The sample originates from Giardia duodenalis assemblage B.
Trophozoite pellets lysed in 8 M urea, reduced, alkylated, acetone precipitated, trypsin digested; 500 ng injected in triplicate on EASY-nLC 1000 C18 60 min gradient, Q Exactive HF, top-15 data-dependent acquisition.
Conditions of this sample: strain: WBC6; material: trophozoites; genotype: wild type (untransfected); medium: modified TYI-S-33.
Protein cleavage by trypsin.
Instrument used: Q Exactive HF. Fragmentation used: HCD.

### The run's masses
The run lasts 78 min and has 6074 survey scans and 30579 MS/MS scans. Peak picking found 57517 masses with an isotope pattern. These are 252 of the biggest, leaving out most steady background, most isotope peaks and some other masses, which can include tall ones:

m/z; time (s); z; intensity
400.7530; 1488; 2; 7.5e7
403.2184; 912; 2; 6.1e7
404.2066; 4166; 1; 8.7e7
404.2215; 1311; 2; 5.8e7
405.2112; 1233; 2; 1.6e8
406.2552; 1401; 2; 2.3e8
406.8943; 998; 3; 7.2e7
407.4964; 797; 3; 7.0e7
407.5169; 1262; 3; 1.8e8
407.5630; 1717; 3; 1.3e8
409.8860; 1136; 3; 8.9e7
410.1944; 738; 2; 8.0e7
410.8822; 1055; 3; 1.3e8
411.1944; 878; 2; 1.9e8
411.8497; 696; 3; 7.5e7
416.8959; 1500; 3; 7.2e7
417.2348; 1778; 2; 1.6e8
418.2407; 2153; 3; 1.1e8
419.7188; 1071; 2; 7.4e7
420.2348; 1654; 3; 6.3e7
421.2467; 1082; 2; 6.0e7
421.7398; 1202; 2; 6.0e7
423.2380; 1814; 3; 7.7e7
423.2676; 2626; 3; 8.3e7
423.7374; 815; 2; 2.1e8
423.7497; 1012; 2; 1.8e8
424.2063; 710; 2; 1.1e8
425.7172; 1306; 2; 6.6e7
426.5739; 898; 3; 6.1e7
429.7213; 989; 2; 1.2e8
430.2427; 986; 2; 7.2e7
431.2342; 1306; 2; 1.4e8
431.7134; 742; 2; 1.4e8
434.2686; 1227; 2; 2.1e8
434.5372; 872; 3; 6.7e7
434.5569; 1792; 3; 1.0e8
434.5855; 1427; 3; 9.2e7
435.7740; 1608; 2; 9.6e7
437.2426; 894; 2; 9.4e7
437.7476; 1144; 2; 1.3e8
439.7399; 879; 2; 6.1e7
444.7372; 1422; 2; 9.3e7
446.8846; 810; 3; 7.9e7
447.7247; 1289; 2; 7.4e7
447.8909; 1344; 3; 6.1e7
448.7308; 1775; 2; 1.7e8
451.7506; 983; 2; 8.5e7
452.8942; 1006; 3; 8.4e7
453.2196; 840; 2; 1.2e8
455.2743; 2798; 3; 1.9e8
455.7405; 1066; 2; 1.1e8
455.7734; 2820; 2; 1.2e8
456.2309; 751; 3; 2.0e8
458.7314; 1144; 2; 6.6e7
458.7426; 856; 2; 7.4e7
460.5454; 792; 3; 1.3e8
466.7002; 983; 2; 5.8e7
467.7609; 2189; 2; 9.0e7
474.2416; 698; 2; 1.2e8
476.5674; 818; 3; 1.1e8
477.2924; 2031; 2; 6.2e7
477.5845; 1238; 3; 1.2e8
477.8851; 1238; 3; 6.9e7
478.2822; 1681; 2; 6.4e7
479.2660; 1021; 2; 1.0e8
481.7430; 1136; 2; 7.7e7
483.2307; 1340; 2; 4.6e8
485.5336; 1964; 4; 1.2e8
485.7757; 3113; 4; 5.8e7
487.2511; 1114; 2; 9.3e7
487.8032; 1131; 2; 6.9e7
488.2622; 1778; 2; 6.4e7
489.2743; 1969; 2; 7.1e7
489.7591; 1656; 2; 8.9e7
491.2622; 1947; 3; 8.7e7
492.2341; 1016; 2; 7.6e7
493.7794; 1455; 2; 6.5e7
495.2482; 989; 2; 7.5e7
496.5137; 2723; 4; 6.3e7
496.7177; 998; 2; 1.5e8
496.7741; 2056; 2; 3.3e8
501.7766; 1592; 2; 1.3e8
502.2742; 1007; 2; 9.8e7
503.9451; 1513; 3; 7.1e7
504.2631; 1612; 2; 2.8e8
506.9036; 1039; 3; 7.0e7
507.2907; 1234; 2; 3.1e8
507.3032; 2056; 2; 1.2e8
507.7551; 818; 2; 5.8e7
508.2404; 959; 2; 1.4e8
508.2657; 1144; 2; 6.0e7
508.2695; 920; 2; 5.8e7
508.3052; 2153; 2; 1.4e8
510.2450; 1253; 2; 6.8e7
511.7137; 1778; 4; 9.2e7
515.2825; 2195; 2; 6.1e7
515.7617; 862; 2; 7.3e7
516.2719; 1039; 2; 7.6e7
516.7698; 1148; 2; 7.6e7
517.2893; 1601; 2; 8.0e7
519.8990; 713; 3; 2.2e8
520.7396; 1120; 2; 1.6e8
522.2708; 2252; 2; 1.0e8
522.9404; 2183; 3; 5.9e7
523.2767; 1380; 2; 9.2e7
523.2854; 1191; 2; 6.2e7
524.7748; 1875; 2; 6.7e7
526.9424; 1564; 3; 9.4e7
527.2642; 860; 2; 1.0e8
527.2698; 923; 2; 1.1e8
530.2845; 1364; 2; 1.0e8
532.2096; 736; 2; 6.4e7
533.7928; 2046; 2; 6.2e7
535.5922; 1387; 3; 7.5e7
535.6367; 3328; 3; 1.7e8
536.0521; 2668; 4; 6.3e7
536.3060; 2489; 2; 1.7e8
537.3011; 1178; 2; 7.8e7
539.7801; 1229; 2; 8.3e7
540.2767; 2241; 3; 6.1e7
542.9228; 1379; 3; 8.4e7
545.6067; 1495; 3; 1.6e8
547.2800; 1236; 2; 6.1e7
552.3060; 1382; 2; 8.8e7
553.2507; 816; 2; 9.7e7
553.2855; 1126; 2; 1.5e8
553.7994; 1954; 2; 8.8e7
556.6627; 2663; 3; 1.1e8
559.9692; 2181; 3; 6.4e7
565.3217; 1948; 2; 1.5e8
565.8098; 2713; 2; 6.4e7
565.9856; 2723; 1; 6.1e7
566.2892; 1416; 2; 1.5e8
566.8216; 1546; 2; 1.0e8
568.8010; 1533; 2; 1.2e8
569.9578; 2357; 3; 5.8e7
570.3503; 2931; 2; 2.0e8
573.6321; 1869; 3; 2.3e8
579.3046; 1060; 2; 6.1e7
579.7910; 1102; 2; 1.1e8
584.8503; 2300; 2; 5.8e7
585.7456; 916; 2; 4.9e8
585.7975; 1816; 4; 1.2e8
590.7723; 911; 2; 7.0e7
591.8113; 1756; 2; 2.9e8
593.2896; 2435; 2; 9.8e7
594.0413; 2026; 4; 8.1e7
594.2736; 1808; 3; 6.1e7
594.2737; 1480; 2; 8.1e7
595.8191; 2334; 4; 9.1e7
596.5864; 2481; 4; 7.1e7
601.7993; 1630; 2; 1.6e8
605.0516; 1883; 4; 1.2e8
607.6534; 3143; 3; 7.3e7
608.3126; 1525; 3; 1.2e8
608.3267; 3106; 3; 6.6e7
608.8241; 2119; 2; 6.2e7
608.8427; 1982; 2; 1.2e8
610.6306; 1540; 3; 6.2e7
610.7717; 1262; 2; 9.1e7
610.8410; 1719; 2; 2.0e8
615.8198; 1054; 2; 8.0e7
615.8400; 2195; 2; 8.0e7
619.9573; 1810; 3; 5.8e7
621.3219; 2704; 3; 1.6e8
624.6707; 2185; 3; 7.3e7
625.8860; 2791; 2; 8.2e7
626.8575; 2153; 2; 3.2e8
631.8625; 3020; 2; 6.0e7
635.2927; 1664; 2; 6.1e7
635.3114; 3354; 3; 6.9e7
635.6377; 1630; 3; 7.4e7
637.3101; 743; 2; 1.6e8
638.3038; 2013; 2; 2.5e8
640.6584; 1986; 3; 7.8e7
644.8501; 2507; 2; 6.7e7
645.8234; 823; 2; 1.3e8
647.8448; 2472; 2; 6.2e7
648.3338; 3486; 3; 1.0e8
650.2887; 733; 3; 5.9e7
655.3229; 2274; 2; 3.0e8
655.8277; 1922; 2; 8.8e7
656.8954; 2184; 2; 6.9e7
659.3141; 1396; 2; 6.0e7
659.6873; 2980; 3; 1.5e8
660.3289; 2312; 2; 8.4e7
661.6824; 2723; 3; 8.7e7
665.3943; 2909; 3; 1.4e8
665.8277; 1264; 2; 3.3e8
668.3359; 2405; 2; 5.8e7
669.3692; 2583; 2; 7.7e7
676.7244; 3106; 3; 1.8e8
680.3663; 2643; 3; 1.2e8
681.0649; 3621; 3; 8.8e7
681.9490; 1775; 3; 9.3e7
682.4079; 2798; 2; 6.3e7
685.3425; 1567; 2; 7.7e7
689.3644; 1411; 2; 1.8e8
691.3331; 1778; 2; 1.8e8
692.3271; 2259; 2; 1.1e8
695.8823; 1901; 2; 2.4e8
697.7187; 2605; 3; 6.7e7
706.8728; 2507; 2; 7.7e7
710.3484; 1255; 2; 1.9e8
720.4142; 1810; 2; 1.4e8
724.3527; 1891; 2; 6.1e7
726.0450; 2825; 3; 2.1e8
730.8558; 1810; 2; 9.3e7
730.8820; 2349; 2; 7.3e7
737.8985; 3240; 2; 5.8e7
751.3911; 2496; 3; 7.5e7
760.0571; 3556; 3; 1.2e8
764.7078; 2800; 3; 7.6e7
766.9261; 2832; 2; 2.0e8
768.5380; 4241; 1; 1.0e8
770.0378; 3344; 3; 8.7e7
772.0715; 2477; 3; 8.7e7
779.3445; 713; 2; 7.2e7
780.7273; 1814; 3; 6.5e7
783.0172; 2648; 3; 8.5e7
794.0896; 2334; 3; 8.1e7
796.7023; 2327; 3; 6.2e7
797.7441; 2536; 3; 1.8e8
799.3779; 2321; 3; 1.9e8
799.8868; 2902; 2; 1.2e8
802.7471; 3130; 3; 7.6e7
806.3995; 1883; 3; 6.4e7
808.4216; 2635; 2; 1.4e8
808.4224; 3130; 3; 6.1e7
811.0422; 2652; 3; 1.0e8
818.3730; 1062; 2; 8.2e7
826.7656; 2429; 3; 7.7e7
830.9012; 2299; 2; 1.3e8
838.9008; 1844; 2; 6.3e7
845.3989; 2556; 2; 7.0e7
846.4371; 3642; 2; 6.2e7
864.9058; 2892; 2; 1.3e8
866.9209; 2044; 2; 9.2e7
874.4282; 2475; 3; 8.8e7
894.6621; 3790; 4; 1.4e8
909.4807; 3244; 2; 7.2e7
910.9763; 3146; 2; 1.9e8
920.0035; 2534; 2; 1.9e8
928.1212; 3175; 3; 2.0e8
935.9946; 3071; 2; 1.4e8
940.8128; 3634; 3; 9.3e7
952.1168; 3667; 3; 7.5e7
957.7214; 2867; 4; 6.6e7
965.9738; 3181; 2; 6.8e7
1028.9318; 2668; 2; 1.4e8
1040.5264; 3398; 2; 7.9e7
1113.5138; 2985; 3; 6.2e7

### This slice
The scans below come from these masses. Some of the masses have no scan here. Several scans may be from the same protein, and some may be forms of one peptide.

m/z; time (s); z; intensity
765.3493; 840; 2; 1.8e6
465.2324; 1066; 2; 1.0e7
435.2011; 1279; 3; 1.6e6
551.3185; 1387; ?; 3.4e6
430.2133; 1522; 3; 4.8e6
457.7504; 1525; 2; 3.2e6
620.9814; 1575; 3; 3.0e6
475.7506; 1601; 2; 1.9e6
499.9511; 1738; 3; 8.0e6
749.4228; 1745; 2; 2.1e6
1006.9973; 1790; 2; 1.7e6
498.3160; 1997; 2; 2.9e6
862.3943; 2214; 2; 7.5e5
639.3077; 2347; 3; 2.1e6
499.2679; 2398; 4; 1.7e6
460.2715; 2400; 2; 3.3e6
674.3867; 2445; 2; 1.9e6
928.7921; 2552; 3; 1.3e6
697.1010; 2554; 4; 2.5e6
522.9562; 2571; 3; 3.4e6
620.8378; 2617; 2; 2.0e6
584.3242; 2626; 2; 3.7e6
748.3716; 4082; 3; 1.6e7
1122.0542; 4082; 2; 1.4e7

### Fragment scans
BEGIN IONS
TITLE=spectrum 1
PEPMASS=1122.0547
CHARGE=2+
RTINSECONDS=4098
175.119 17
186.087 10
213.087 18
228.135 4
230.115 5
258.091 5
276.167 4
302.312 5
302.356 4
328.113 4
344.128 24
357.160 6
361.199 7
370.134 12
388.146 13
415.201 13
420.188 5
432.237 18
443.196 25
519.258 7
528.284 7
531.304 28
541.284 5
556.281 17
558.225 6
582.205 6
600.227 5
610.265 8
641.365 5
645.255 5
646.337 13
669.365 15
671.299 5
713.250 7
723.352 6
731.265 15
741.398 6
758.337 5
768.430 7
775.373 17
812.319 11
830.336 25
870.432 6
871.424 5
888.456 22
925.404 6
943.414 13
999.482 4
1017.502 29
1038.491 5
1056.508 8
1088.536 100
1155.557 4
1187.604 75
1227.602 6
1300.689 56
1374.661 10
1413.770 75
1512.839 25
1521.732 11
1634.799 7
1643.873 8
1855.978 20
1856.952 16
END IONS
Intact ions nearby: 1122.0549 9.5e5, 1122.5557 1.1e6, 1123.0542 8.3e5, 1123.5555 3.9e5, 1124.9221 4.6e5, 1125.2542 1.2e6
Assignment: GGASDPDMVLLVAEIEDVAWR (99%)
What each peak is:
175.12,y1+
186.09,b3+
213.09,DP internal
328.11,DPD internal
344.13,PDM internal
361.20,y2+
370.13,b5-H2O+
388.15,b5+
432.24,y3+
443.20,PDMV internal
531.30,y4+
556.28,PDMVL internal
600.23,b7+
646.34,y5+
669.37,PDMVLL internal
713.25,b8-H2O+
731.27,b8+
758.34,y6-NH3+
775.37,y6+
812.32,b9-H2O+
830.34,b9+
871.42,y7-NH3+
888.46,y7+
925.40,b10-H2O+
943.41,b10+
999.48,y8-H2O+
1017.50,y8+
1038.49,b11-H2O+
1056.51,b11+
1088.54,y9+
1155.56,b12+
1187.60,y10+
1300.69,y11+
1413.77,y12+
1512.84,y13+
1643.87,y14+
1855.98,y16+

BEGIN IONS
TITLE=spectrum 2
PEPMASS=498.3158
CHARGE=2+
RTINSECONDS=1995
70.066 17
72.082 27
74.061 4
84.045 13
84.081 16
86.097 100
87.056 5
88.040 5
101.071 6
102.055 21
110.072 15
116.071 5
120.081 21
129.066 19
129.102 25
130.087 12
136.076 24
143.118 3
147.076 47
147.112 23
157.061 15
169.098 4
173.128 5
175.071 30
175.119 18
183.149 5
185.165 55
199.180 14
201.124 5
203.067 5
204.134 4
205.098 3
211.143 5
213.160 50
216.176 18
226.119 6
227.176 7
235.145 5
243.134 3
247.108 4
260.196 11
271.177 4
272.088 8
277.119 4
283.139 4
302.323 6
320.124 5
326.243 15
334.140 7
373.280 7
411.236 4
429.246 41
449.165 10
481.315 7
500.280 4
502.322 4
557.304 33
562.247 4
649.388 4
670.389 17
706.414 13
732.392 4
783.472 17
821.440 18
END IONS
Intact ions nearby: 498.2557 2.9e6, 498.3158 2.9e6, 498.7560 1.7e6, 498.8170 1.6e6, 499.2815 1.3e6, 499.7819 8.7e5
Assignment: LVLLGAPGAGK (99%)
Protein: Adenylate kinase (QR46_3904, A0A132NQ34)
What each peak is:
70.07,immonium P
72.08,immonium V
84.08,immonium K-NH3
86.10,immonium L/I
101.07,GA-CO internal
129.07,GA internal
129.10,y1-H2O+
130.09,y1-NH3+
147.11,y1+
169.10,AP internal
185.17,a2+
199.18,LL-CO internal
204.13,y2+
213.16,b2+
226.12,GAP internal
227.18,LL internal
283.14,GAPG internal
326.24,b3+
429.25,y5+
500.28,y6+
557.30,y7+
670.39,y8+
783.47,y9+
Apparently also in the isolation window: SSDGFEILK (2+), giving b2+ 175.07, y2+ 260.20, y3+ 373.28, y4+ 502.32, y5+ 649.39, y6+ 706.41, y7+ 821.44

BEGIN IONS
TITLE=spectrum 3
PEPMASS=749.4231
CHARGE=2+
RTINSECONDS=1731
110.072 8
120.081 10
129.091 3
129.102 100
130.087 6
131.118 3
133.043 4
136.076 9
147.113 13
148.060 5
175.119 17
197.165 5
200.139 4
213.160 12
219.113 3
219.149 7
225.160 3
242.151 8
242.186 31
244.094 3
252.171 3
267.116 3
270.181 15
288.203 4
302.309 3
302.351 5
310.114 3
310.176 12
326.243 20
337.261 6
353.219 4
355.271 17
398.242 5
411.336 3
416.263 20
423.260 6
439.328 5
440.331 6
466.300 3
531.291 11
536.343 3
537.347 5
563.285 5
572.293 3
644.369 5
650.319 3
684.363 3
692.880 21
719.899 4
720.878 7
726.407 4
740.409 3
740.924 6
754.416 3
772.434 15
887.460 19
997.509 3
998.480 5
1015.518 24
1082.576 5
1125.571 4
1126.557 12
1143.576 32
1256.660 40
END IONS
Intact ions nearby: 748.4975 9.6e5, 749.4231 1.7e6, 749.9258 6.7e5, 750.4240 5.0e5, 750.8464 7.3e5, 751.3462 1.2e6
Assignment: IKIQQDQLDQIR (99%)
What each peak is:
175.12,y1+
225.16,b2-NH3+
242.15,IQ internal
242.19,b2+
244.09,QD internal
288.20,y2+
337.26,b3-H2O+
355.27,b3+
416.26,y3+
466.30,b4-NH3+
531.29,y4+
563.29,y9-H2O++
572.29,y9++
644.37,y5+
684.36,y11-NH3++
692.88,y11++
726.41,b6+
740.41,precursor-H2O++
754.42,y6-H2O+
772.43,y6+
887.46,y7+
997.51,y8-H2O+
998.48,y8-NH3+
1015.52,y8+
1082.58,b9+
1125.57,y9-H2O+
1126.56,y9-NH3+
1143.58,y9+
1256.66,y10+

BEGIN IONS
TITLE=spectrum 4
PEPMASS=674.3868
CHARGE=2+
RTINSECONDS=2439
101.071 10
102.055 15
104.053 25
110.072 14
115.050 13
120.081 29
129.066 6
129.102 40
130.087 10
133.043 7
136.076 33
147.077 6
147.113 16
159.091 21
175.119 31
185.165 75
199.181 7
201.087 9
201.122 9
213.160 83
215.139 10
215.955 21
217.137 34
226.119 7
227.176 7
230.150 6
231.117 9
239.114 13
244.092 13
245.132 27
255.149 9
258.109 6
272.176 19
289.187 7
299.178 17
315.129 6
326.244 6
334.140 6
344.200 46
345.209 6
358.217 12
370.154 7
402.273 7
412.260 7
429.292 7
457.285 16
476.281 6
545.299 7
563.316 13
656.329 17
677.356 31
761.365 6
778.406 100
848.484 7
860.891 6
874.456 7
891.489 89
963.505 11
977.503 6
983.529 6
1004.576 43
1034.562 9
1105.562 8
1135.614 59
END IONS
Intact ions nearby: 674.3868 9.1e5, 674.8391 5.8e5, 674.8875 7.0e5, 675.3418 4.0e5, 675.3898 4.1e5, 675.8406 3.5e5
Assignment: LVMLLTNSSTIR (99%)
Protein: Lysine--tRNA ligase (QR46_4670, A0A132NMQ3)
What each peak is:
104.05,immonium M
175.12,y1+
185.17,a2+
199.18,LL-CO internal
213.16,b2+
215.14,LT internal
217.14,ML-CO internal
227.18,LL internal
231.12,VM internal
245.13,ML internal
344.20,b3+
358.22,MLL internal
429.29,a4+
457.29,b4+
476.28,y4+
545.30,y5-H2O+
563.32,y5+
677.36,y6+
778.41,y7+
874.46,y8-NH3+
891.49,y8+
1004.58,y9+
1135.61,y10+

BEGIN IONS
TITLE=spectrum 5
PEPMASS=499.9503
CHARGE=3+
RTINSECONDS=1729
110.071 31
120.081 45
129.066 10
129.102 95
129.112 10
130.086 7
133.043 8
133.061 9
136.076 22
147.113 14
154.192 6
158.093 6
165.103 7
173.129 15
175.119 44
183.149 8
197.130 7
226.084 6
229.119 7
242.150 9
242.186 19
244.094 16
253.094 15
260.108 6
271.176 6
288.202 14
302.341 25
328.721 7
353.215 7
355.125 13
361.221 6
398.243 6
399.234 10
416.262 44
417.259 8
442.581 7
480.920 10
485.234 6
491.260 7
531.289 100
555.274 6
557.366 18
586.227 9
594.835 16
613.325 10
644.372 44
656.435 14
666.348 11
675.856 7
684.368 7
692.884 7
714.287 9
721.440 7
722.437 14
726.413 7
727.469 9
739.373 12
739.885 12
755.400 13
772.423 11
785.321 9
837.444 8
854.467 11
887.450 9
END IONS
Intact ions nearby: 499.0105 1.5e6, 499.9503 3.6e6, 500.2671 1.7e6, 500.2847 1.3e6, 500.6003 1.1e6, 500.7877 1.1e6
The same neutral mass as scan 3, in a different charge state and at about the same time. Shared peaks include scan 3's y1+, y2+, y3+, y4+, y5+, y6+, y7+ and y11++.
Assignment: IKIQQDQLDQIR (99%)
What each peak is:
129.11,immonium R
158.09,y1-NH3+
175.12,y1+
242.19,b2+
271.18,y2-NH3+
288.20,y2+
399.23,y3-NH3+
416.26,y3+
485.23,IQQD internal
531.29,y4+
644.37,y5+
684.37,y11-NH3++
692.88,y11++
726.41,b6+
755.40,y6-NH3+
772.42,y6+
837.44,b7-NH3+
854.47,b7+
887.45,y7+

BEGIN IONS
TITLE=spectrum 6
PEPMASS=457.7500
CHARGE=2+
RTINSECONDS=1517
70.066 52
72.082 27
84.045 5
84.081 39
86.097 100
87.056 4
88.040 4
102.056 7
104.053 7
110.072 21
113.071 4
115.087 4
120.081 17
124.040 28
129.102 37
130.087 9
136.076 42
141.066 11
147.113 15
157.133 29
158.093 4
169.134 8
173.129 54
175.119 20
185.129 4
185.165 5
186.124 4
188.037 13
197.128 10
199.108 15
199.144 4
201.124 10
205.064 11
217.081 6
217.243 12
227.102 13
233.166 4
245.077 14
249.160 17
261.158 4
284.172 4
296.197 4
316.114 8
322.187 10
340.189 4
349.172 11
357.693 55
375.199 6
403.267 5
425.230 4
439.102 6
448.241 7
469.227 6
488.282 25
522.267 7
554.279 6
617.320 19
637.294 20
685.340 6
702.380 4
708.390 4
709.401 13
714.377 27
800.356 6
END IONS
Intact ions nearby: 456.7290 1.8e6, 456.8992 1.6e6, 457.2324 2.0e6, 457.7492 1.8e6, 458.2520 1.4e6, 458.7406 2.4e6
Assignment: SIPELAER (99%)
Protein: Lysine--tRNA ligase (QR46_4670, A0A132NMQ3)
What each peak is:
70.07,immonium P
84.05,immonium E-H2O
86.10,immonium L/I
102.06,immonium E
158.09,y1-NH3+
173.13,a2+
175.12,y1+
201.12,b2+
340.19,IPE internal
357.69,y6++
375.20,y3+
488.28,y4+
617.32,y5+
714.38,y6+

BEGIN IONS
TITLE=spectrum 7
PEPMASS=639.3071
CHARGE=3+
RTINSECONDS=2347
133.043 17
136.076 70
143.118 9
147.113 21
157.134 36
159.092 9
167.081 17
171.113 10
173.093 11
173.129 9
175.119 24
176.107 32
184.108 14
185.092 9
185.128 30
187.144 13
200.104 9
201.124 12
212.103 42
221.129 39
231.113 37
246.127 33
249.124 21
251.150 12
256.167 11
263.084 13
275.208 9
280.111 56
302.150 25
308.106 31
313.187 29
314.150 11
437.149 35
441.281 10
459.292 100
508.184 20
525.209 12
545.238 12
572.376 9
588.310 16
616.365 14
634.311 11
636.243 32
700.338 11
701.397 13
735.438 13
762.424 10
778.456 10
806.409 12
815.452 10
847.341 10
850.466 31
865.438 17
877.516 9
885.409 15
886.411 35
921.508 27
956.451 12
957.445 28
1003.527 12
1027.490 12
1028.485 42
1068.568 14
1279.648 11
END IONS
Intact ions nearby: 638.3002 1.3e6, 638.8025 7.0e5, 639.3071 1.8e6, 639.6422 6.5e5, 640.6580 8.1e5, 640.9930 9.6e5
Assignment: C(cam)FEAQPNFADYIPSKK selected as M+1 (99%)
What each peak is:
133.04,a1+
136.08,immonium Y
147.11,y1+
275.21,y2+
280.11,a2+
308.11,b2+
313.19,PSK internal
437.15,b3+
441.28,y4-H2O+
459.29,y4+
508.18,b4+
545.24,PNFAD internal
572.38,y5+
636.24,b5+
735.44,y6+
847.34,b7+
850.47,y7+
921.51,y8+
1068.57,y9+

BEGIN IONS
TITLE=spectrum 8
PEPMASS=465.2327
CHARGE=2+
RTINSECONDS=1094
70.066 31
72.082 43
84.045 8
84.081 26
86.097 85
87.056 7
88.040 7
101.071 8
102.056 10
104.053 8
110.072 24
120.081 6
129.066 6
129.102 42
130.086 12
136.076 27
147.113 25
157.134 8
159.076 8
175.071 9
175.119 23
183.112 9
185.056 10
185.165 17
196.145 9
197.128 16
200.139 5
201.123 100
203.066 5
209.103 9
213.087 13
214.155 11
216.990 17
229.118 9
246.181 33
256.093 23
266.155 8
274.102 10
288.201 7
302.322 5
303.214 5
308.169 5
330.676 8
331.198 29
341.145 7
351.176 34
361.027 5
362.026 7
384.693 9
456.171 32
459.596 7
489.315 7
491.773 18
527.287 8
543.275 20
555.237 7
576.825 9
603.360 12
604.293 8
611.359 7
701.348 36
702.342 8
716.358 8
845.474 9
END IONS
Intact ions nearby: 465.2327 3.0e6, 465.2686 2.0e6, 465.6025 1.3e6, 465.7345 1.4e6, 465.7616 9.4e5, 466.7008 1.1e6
Assignment: DSALPDPSK (85%); else another sequence or form (15%)
What each peak is:
70.07,immonium P
84.08,immonium K-NH3
86.10,immonium L/I
88.04,a1+
129.10,y1-H2O+
130.09,y1-NH3+
147.11,y1+
175.07,a2+
185.06,b2-H2O+
203.07,b2+
256.09,b3-H2O+
274.10,b3+
331.20,y3+
543.28,y5+

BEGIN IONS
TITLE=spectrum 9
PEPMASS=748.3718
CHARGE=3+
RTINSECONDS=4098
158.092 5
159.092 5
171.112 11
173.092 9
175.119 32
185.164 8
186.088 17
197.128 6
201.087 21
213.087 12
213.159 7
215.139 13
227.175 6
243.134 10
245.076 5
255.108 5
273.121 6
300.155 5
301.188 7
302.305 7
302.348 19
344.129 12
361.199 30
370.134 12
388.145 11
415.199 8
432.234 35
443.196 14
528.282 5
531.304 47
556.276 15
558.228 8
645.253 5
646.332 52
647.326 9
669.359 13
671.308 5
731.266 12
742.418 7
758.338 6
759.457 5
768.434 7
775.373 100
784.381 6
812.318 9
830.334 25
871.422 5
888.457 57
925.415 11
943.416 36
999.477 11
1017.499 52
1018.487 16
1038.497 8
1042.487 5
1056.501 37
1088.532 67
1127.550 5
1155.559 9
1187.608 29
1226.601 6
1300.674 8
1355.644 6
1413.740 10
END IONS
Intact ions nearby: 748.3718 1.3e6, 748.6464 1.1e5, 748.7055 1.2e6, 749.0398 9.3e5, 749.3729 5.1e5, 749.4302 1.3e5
Same neutral mass as scan 1, at another charge and at about the same time. The peaks in common include that scan's y4+, y5+, y6+, y7+, y8+, y9+, y10+ and y11+.
Assignment: GGASDPDMVLLVAEIEDVAWR (99%)
What each peak is:
158.09,a3+
159.09,immonium W
171.11,VA internal
173.09,AE-CO internal
175.12,y1+
185.16,VL-CO internal
186.09,b3+
201.09,AE internal
213.09,DP internal
213.16,VL internal
215.14,EI-CO internal
227.18,LL internal
243.13,EI internal
245.08,ED internal
255.11,b4-H2O+
273.12,b4+
300.16,VAE internal
344.13,PDM internal
361.20,y2+
370.13,b5-H2O+
388.15,b5+
432.23,y3+
443.20,PDMV internal
531.30,y4+
556.28,PDMVL internal
646.33,y5+
669.36,PDMVLL internal
731.27,b8+
758.34,y6-NH3+
775.37,y6+
812.32,b9-H2O+
830.33,b9+
871.42,y7-NH3+
888.46,y7+
925.42,b10-H2O+
943.42,b10+
999.48,y8-H2O+
1017.50,y8+
1038.50,b11-H2O+
1056.50,b11+
1088.53,y9+
1155.56,b12+
1187.61,y10+
1226.60,b13+
1300.67,y11+
1355.64,b14+

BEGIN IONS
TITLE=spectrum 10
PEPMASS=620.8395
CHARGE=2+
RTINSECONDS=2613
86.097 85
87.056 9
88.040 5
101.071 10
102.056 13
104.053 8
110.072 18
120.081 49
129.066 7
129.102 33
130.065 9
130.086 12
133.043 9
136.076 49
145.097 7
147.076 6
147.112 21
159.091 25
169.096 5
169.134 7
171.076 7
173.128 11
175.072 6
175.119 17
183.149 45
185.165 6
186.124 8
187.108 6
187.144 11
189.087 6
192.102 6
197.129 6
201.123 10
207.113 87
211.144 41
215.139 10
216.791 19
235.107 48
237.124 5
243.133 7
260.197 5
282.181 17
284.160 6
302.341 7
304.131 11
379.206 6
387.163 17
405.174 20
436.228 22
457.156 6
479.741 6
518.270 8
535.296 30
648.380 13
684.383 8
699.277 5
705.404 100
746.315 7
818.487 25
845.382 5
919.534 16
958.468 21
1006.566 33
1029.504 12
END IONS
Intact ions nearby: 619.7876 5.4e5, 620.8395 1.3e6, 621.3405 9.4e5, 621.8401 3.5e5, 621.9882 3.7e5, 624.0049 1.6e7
Assignment: SFSTIGIVGGFR (99%)
What each peak is:
86.10,immonium L/I
120.08,immonium F
171.08,ST-H2O internal
175.12,y1+
187.14,TI-CO internal
189.09,ST internal
197.13,TI-H2O internal
207.11,a2+
215.14,TI internal
235.11,b2+
304.13,b3-H2O+
379.21,y3+
405.17,b4-H2O+
436.23,y4+
535.30,y5+
648.38,y6+
705.40,y7+
818.49,y8+
919.53,y9+
1006.57,y10+

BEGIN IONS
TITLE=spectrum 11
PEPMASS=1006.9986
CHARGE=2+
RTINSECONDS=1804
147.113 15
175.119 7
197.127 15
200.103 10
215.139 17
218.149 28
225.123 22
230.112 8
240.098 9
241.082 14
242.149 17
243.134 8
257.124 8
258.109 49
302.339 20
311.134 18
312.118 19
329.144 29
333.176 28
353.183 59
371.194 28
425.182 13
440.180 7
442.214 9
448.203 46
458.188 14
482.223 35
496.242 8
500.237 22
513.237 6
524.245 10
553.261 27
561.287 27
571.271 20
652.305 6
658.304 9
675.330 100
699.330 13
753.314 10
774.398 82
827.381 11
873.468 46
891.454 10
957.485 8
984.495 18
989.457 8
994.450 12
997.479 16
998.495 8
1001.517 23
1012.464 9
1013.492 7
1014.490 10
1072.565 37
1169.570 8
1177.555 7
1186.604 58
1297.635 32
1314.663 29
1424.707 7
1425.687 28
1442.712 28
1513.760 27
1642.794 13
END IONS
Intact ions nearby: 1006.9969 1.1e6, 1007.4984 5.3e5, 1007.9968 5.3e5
Assignment: ELQEAQQNAQVVNLDDAK (99%)
What each peak is:
147.11,y1+
200.10,AQ internal
215.14,a2+
218.15,y2+
225.12,b2-H2O+
230.11,QE-CO internal
240.10,QE-H2O internal
242.15,LQ internal
243.13,b2+
257.12,QQ internal
258.11,QE internal
311.13,QEA-H2O internal
329.14,QEA internal
333.18,y3+
353.18,b3-H2O+
371.19,b3+
448.20,y4+
458.19,NLDD internal
482.22,b4-H2O+
500.24,b4+
553.26,b5-H2O+
561.29,y5+
571.27,b5+
658.30,y6-NH3+
675.33,y6+
699.33,b6+
774.40,y7+
827.38,b7+
873.47,y8+
984.50,y9-NH3+
994.45,b9-H2O+
998.50,precursor-NH3++
1001.52,y9+
1012.46,b9+
1072.57,y10+
1169.57,y11-NH3+
1186.60,y11+
1297.64,y12-NH3+
1314.66,y12+
1424.71,y13-H2O+
1425.69,y13-NH3+
1442.71,y13+
1513.76,y14+
1642.79,y15+

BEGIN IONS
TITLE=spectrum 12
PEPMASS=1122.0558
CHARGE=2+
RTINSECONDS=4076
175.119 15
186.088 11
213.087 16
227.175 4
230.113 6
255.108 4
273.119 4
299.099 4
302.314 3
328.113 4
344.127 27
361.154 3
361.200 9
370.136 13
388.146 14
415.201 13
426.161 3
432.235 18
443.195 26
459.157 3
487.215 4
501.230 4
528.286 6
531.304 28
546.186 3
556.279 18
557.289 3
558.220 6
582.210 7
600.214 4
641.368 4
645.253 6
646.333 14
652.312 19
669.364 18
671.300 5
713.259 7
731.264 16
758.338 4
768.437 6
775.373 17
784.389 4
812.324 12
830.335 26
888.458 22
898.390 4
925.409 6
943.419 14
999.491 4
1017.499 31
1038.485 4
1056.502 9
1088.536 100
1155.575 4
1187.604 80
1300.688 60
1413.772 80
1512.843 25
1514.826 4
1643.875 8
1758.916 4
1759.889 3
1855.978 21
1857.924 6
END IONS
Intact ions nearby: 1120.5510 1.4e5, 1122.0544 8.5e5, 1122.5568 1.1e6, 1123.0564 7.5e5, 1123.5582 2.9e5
The same precursor as scan 1 and at about the same time. Recurring here: that scan's y7+, y8+, y9+, y10+, y11+, y12+, y13+ and y14+.
Assignment: GGASDPDMVLLVAEIEDVAWR (99%)
What each peak is:
175.12,y1+
186.09,b3+
213.09,DP internal
227.18,LL internal
255.11,b4-H2O+
273.12,b4+
328.11,DPD internal
344.13,PDM internal
361.20,y2+
370.14,b5-H2O+
388.15,b5+
432.24,y3+
443.20,PDMV internal
459.16,DPDM internal
531.30,y4+
556.28,PDMVL internal
582.21,b7-H2O+
646.33,y5+
669.36,PDMVLL internal
713.26,b8-H2O+
731.26,b8+
775.37,y6+
812.32,b9-H2O+
830.34,b9+
888.46,y7+
925.41,b10-H2O+
943.42,b10+
999.49,y8-H2O+
1017.50,y8+
1038.49,b11-H2O+
1056.50,b11+
1088.54,y9+
1155.58,b12+
1187.60,y10+
1300.69,y11+
1413.77,y12+
1512.84,y13+
1643.88,y14+
1758.92,y15+

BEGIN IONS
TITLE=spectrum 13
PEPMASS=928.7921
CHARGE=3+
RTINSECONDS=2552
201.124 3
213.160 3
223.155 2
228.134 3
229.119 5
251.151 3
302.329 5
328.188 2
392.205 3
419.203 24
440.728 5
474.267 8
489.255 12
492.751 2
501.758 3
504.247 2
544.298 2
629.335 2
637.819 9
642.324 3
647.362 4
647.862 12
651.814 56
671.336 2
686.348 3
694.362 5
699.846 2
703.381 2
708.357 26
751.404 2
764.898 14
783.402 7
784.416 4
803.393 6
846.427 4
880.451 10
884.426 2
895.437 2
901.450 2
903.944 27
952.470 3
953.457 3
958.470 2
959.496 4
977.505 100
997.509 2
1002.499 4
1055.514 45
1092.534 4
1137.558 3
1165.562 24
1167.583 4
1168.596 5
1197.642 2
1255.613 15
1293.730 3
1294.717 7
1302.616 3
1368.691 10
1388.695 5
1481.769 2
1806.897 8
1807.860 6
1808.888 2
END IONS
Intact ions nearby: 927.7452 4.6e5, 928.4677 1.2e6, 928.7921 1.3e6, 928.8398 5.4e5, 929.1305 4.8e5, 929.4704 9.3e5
Assignment: RFDPITGNTYHIIYDPPPPDIADR selected as M+1 (90%)
Protein: Adenylate kinase (QR46_3904, A0A132NQ34)
What each peak is:
201.12,DI-CO internal
223.16,HI-CO internal
229.12,DI internal
251.15,HI internal
392.21,y7++
419.20,b3+
440.73,y8++
474.27,y4+
489.26,y9++
492.75,b9-H2O++
501.76,b9++
504.25,PPPPD internal
629.34,b5+
651.81,b11++
686.35,y6+
699.85,b12-NH3++
708.36,b12++
764.90,b13++
783.40,y7+
846.43,b14++
880.45,y8+
884.43,b8-NH3+
895.44,b15-NH3++
901.45,b8+
903.94,b15++
952.47,b16++
959.50,y9-H2O+
977.51,y9+
1002.50,b9+
1092.53,y10+
1165.56,b10+
1302.62,b11+
1368.69,y12+
1481.77,y13+
1806.90,b15+

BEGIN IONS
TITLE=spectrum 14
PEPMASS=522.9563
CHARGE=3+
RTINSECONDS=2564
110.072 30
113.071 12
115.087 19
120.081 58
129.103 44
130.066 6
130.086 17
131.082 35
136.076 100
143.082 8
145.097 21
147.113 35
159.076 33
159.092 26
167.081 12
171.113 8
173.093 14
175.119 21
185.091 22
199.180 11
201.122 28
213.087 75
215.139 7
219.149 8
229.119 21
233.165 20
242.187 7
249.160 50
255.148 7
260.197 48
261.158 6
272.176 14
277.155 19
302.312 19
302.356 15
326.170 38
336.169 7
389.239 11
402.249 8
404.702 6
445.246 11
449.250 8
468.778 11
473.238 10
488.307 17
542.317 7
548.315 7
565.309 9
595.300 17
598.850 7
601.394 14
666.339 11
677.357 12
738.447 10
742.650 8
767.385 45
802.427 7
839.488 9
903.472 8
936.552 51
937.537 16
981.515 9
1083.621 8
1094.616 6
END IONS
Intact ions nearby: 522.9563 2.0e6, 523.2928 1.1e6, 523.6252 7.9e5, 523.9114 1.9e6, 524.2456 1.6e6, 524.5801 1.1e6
Assignment: ASPDLFPTHIVELK (99%)
Protein: Adenylate kinase (QR46_3904, A0A132NQ34)
What each peak is:
110.07,immonium H
120.08,immonium F
129.10,y1-H2O+
130.09,y1-NH3+
131.08,a2+
147.11,y1+
159.08,b2+
242.19,y2-H2O+
260.20,y2+
326.17,PDL internal
336.17,PTH internal
389.24,y3+
449.25,PTHI internal
468.78,y8++
473.24,PDLF internal
488.31,y4+
542.32,y9++
598.85,y10++
601.39,y5+
677.36,PTHIVE internal
738.45,y6+
839.49,y7+
936.55,y8+
1083.62,y9+

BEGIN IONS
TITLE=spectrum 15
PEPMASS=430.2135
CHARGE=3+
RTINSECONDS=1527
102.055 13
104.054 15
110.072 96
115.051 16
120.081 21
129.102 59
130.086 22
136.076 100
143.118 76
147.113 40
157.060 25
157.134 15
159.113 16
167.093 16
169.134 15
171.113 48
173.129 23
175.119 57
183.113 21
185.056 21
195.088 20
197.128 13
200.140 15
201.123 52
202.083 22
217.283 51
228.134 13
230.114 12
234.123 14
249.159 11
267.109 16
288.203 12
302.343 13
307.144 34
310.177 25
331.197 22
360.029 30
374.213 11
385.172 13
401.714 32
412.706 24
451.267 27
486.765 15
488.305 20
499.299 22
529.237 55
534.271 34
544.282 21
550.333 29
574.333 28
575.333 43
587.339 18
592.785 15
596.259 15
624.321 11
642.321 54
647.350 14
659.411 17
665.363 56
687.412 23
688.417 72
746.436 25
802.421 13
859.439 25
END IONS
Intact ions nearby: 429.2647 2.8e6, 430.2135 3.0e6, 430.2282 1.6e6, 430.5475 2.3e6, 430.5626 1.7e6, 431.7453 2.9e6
Assignment: SNDLGHDVYLR (99%)
Protein: Lysine--tRNA ligase (QR46_4670, A0A132NMQ3)
What each peak is:
110.07,immonium H
136.08,immonium Y
175.12,y1+
185.06,b2-NH3+
202.08,b2+
288.20,y2+
401.71,y6++
451.27,y3+
486.77,y8++
544.28,y9++
550.33,y4+
592.79,y10-NH3++
647.35,y5-H2O+
665.36,y5+
802.42,y6+
859.44,y7+

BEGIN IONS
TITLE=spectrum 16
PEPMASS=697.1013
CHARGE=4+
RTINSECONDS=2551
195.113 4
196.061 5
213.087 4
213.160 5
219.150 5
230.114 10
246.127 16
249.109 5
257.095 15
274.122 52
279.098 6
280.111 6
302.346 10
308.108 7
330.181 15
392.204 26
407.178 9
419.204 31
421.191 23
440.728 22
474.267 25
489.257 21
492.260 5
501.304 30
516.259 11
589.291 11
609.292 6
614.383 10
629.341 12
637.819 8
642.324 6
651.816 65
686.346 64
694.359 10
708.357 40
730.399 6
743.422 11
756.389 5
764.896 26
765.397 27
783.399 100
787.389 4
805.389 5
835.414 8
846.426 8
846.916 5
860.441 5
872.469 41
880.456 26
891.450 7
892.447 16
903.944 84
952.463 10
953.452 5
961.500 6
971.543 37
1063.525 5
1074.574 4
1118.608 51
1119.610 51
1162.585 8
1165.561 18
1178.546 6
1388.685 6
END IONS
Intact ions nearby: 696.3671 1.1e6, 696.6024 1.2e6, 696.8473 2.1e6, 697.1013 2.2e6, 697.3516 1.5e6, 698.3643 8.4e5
Assignment: RFDPITGNTYHIIYDPPPPDIADR selected as M+2 (99%)
Protein: Adenylate kinase (QR46_3904, A0A132NQ34)
What each peak is:
195.11,PP internal
213.09,DP internal
279.10,YD internal
392.20,y7++
419.20,b3+
440.73,y8++
474.27,y4+
489.26,y9++
516.26,b4+
589.29,y5+
609.29,PPDIAD internal
629.34,b5+
651.82,b11++
686.35,y6+
708.36,b12++
730.40,b6+
756.39,b13-NH3++
764.90,b13++
765.40,y7-H2O+
783.40,y7+
846.43,b14++
880.46,y8+
891.45,y15++
903.94,b15++
952.46,b16++
1165.56,b10+

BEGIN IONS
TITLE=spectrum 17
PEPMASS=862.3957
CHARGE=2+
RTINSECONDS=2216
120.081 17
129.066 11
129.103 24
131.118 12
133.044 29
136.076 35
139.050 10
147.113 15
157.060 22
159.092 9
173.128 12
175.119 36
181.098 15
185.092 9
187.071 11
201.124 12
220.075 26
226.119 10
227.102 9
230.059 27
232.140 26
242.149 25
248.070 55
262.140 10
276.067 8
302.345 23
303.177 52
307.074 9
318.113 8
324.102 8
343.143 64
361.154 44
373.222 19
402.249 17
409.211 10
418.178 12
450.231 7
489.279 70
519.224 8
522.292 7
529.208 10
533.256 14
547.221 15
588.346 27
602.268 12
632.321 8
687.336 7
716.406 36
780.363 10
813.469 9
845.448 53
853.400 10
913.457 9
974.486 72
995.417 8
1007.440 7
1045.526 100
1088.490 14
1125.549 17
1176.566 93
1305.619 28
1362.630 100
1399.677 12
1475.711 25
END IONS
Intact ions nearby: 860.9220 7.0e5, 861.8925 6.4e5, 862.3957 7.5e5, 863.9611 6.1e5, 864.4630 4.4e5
Assignment: C(cam)SLGEMAEEQVSVAGR selected as M+1 (99%)
Protein: Lysine--tRNA ligase (QR46_4670, A0A132NMQ3)
What each peak is:
129.07,AG internal
133.04,a1+
173.13,SL-CO internal
175.12,y1+
187.07,GE internal
201.12,SL internal
220.08,a2+
230.06,b2-H2O+
232.14,y2+
248.07,b2+
303.18,y3+
318.11,GEM internal
343.14,b3-H2O+
361.15,b3+
402.25,y4+
418.18,b4+
489.28,y5+
519.22,a5+
529.21,b5-H2O+
547.22,b5+
588.35,y6+
716.41,y7+
845.45,y8+
974.49,y9+
1045.53,y10+
1176.57,y11+
1305.62,y12+
1362.63,y13+
1475.71,y14+

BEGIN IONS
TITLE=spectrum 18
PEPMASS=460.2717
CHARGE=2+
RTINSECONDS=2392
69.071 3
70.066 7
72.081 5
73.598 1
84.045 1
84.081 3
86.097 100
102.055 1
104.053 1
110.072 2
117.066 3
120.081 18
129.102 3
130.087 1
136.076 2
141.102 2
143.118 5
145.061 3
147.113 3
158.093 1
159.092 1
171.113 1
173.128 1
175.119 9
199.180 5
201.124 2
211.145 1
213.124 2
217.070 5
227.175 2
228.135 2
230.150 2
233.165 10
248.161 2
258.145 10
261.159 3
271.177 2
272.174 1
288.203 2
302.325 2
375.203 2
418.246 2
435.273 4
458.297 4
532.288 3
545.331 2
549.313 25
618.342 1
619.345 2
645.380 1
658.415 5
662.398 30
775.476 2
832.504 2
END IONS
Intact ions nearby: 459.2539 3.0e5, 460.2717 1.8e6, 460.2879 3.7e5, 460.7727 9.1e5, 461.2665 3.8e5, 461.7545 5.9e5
Assignment: SGIINFIR (99%)
Protein: Lysine--tRNA ligase (QR46_4670, A0A132NMQ3)
What each peak is:
86.10,immonium L/I
117.07,a2+
120.08,immonium F
143.12,GI-CO internal
145.06,b2+
158.09,y1-NH3+
171.11,GI internal
175.12,y1+
199.18,II-CO internal
227.18,II internal
228.14,IN internal
230.15,a3+
233.17,FI-CO internal
258.15,b3+
261.16,FI internal
271.18,y2-NH3+
288.20,y2+
375.20,INF internal
418.25,y3-NH3+
435.27,y3+
532.29,y4-NH3+
549.31,y4+
662.40,y5+
775.48,y6+
832.50,y7+

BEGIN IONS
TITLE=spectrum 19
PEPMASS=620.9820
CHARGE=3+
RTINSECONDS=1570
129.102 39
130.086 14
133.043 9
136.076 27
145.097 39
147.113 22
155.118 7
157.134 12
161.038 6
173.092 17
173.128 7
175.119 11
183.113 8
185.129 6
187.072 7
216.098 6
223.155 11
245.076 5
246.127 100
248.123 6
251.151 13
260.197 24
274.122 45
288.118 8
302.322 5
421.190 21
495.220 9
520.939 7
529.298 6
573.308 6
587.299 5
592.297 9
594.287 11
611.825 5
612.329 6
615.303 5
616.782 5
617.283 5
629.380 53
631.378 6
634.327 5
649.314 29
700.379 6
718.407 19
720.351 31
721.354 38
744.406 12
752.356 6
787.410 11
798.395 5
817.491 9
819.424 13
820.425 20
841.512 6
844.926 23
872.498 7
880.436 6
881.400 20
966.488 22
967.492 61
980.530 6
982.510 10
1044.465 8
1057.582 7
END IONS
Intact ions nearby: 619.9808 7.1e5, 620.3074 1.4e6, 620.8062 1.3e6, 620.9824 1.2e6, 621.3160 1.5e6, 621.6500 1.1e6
Assignment: HLDEVTGEYVSKNELK (99%)
Protein: Lysine--tRNA ligase (QR46_4670, A0A132NMQ3)
What each peak is:
129.10,y1-H2O+
130.09,y1-NH3+
136.08,immonium Y
147.11,y1+
223.16,a2+
251.15,b2+
260.20,y2+
288.12,TGE internal
495.22,b4+
594.29,b5+
615.30,precursor-NH3+++
631.38,y5+
634.33,y11++
718.41,y6+
752.36,b7+
881.40,b8+
980.53,y8+
1044.47,b9+

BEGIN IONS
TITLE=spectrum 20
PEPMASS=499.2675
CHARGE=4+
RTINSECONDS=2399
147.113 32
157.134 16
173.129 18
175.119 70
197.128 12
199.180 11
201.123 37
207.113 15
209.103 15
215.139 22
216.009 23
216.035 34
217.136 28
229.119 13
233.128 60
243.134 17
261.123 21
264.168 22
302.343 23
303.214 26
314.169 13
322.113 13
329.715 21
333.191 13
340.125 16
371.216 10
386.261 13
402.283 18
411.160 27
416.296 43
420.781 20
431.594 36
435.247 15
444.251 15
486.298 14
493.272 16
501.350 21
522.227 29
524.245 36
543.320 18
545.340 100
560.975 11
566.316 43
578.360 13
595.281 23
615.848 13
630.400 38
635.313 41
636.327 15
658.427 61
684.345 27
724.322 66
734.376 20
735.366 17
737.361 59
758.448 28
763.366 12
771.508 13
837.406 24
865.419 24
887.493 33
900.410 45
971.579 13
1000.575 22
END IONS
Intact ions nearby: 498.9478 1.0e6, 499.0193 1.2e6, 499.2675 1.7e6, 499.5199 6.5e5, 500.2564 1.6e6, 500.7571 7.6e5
Assignment: GAPSHAEIVMLEQEVVKR selected as M+1 (99%)
What each peak is:
175.12,y1+
261.12,b6++
303.21,y2+
314.17,AEI internal
371.22,y6-NH3++
402.28,y3+
435.25,y7-H2O++
444.25,y7++
501.35,y4+
522.23,PSHAE internal
560.98,y14+++
566.32,y9++
615.85,y10++
630.40,y5+
635.31,PSHAEI internal
758.45,y6+
763.37,b8+
837.41,b16-NH3++
887.49,y7+
1000.58,y8+

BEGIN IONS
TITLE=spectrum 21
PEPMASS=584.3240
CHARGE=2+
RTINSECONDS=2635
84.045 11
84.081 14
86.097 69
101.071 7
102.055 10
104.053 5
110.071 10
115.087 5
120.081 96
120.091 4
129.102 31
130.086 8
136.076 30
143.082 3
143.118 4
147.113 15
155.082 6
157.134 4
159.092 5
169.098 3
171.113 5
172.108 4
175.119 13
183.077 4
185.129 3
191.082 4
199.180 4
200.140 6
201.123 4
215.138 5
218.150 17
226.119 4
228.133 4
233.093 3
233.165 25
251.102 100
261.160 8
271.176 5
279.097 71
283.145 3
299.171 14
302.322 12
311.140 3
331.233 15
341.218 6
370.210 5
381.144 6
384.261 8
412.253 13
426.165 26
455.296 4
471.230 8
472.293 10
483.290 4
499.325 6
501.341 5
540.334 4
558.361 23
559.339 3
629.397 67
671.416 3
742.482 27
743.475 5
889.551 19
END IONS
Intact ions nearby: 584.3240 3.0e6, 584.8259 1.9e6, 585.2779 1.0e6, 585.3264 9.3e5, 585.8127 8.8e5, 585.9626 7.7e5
Assignment: DYFIAGGILAK (99%)
What each peak is:
84.08,immonium K-NH3
86.10,immonium L/I
120.08,immonium F
129.10,y1-H2O+
130.09,y1-NH3+
136.08,immonium Y
143.12,GI-CO internal
147.11,y1+
157.13,IA-CO internal
171.11,GI internal
185.13,IA internal
200.14,y2-H2O+
201.12,y2-NH3+
218.15,y2+
228.13,GGI internal
233.17,FI-CO internal
251.10,a2+
261.16,FI internal
279.10,b2+
283.15,YF-CO internal
299.17,IAGG internal
311.14,YF internal
331.23,y3+
341.22,GGIL internal
426.17,b3+
501.34,y5+
558.36,y6+
629.40,y7+
742.48,y8+
889.55,y9+

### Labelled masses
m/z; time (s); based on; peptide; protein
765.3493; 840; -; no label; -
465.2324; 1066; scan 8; DSALPDPSK; -
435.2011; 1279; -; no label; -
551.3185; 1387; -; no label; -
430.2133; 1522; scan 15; SNDLGHDVYLR; Lysine--tRNA ligase (A0A132NMQ3)
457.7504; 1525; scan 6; SIPELAER; Lysine--tRNA ligase (A0A132NMQ3)
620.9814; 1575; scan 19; HLDEVTGEYVSKNELK; Lysine--tRNA ligase (A0A132NMQ3)
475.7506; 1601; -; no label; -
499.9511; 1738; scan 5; IKIQQDQLDQIR; -
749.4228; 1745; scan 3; IKIQQDQLDQIR; -
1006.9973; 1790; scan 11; ELQEAQQNAQVVNLDDAK; -
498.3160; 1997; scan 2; LVLLGAPGAGK; Adenylate kinase (A0A132NQ34)
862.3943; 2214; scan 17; C(cam)SLGEMAEEQVSVAGR selected as M+1; Lysine--tRNA ligase (A0A132NMQ3)
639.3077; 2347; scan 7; C(cam)FEAQPNFADYIPSKK selected as M+1; -
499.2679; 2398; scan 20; GAPSHAEIVMLEQEVVKR selected as M+1; -
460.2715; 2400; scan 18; SGIINFIR; Lysine--tRNA ligase (A0A132NMQ3)
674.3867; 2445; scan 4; LVMLLTNSSTIR; Lysine--tRNA ligase (A0A132NMQ3)
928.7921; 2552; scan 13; RFDPITGNTYHIIYDPPPPDIADR selected as M+1; Adenylate kinase (A0A132NQ34)
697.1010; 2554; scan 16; RFDPITGNTYHIIYDPPPPDIADR selected as M+2; Adenylate kinase (A0A132NQ34)
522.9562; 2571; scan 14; ASPDLFPTHIVELK; Adenylate kinase (A0A132NQ34)
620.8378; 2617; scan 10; SFSTIGIVGGFR; -
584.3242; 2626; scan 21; DYFIAGGILAK; -
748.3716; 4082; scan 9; GGASDPDMVLLVAEIEDVAWR; -
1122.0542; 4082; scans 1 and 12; GGASDPDMVLLVAEIEDVAWR; -

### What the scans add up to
- Scans 2, 13, 14 and 16: 3 peptides of Adenylate kinase (QR46_3904, A0A132NQ34). These scans cover residues 71-81, 165-178 and 192-215 of its 288 residues.
- Scans 4, 6, 15, 17, 18 and 19: 6 peptides of Lysine--tRNA ligase (QR46_4670, A0A132NMQ3). These scans cover residues 7-22, 102-117, 237-244, 277-287, 476-483 and 552-563 of its 576 residues.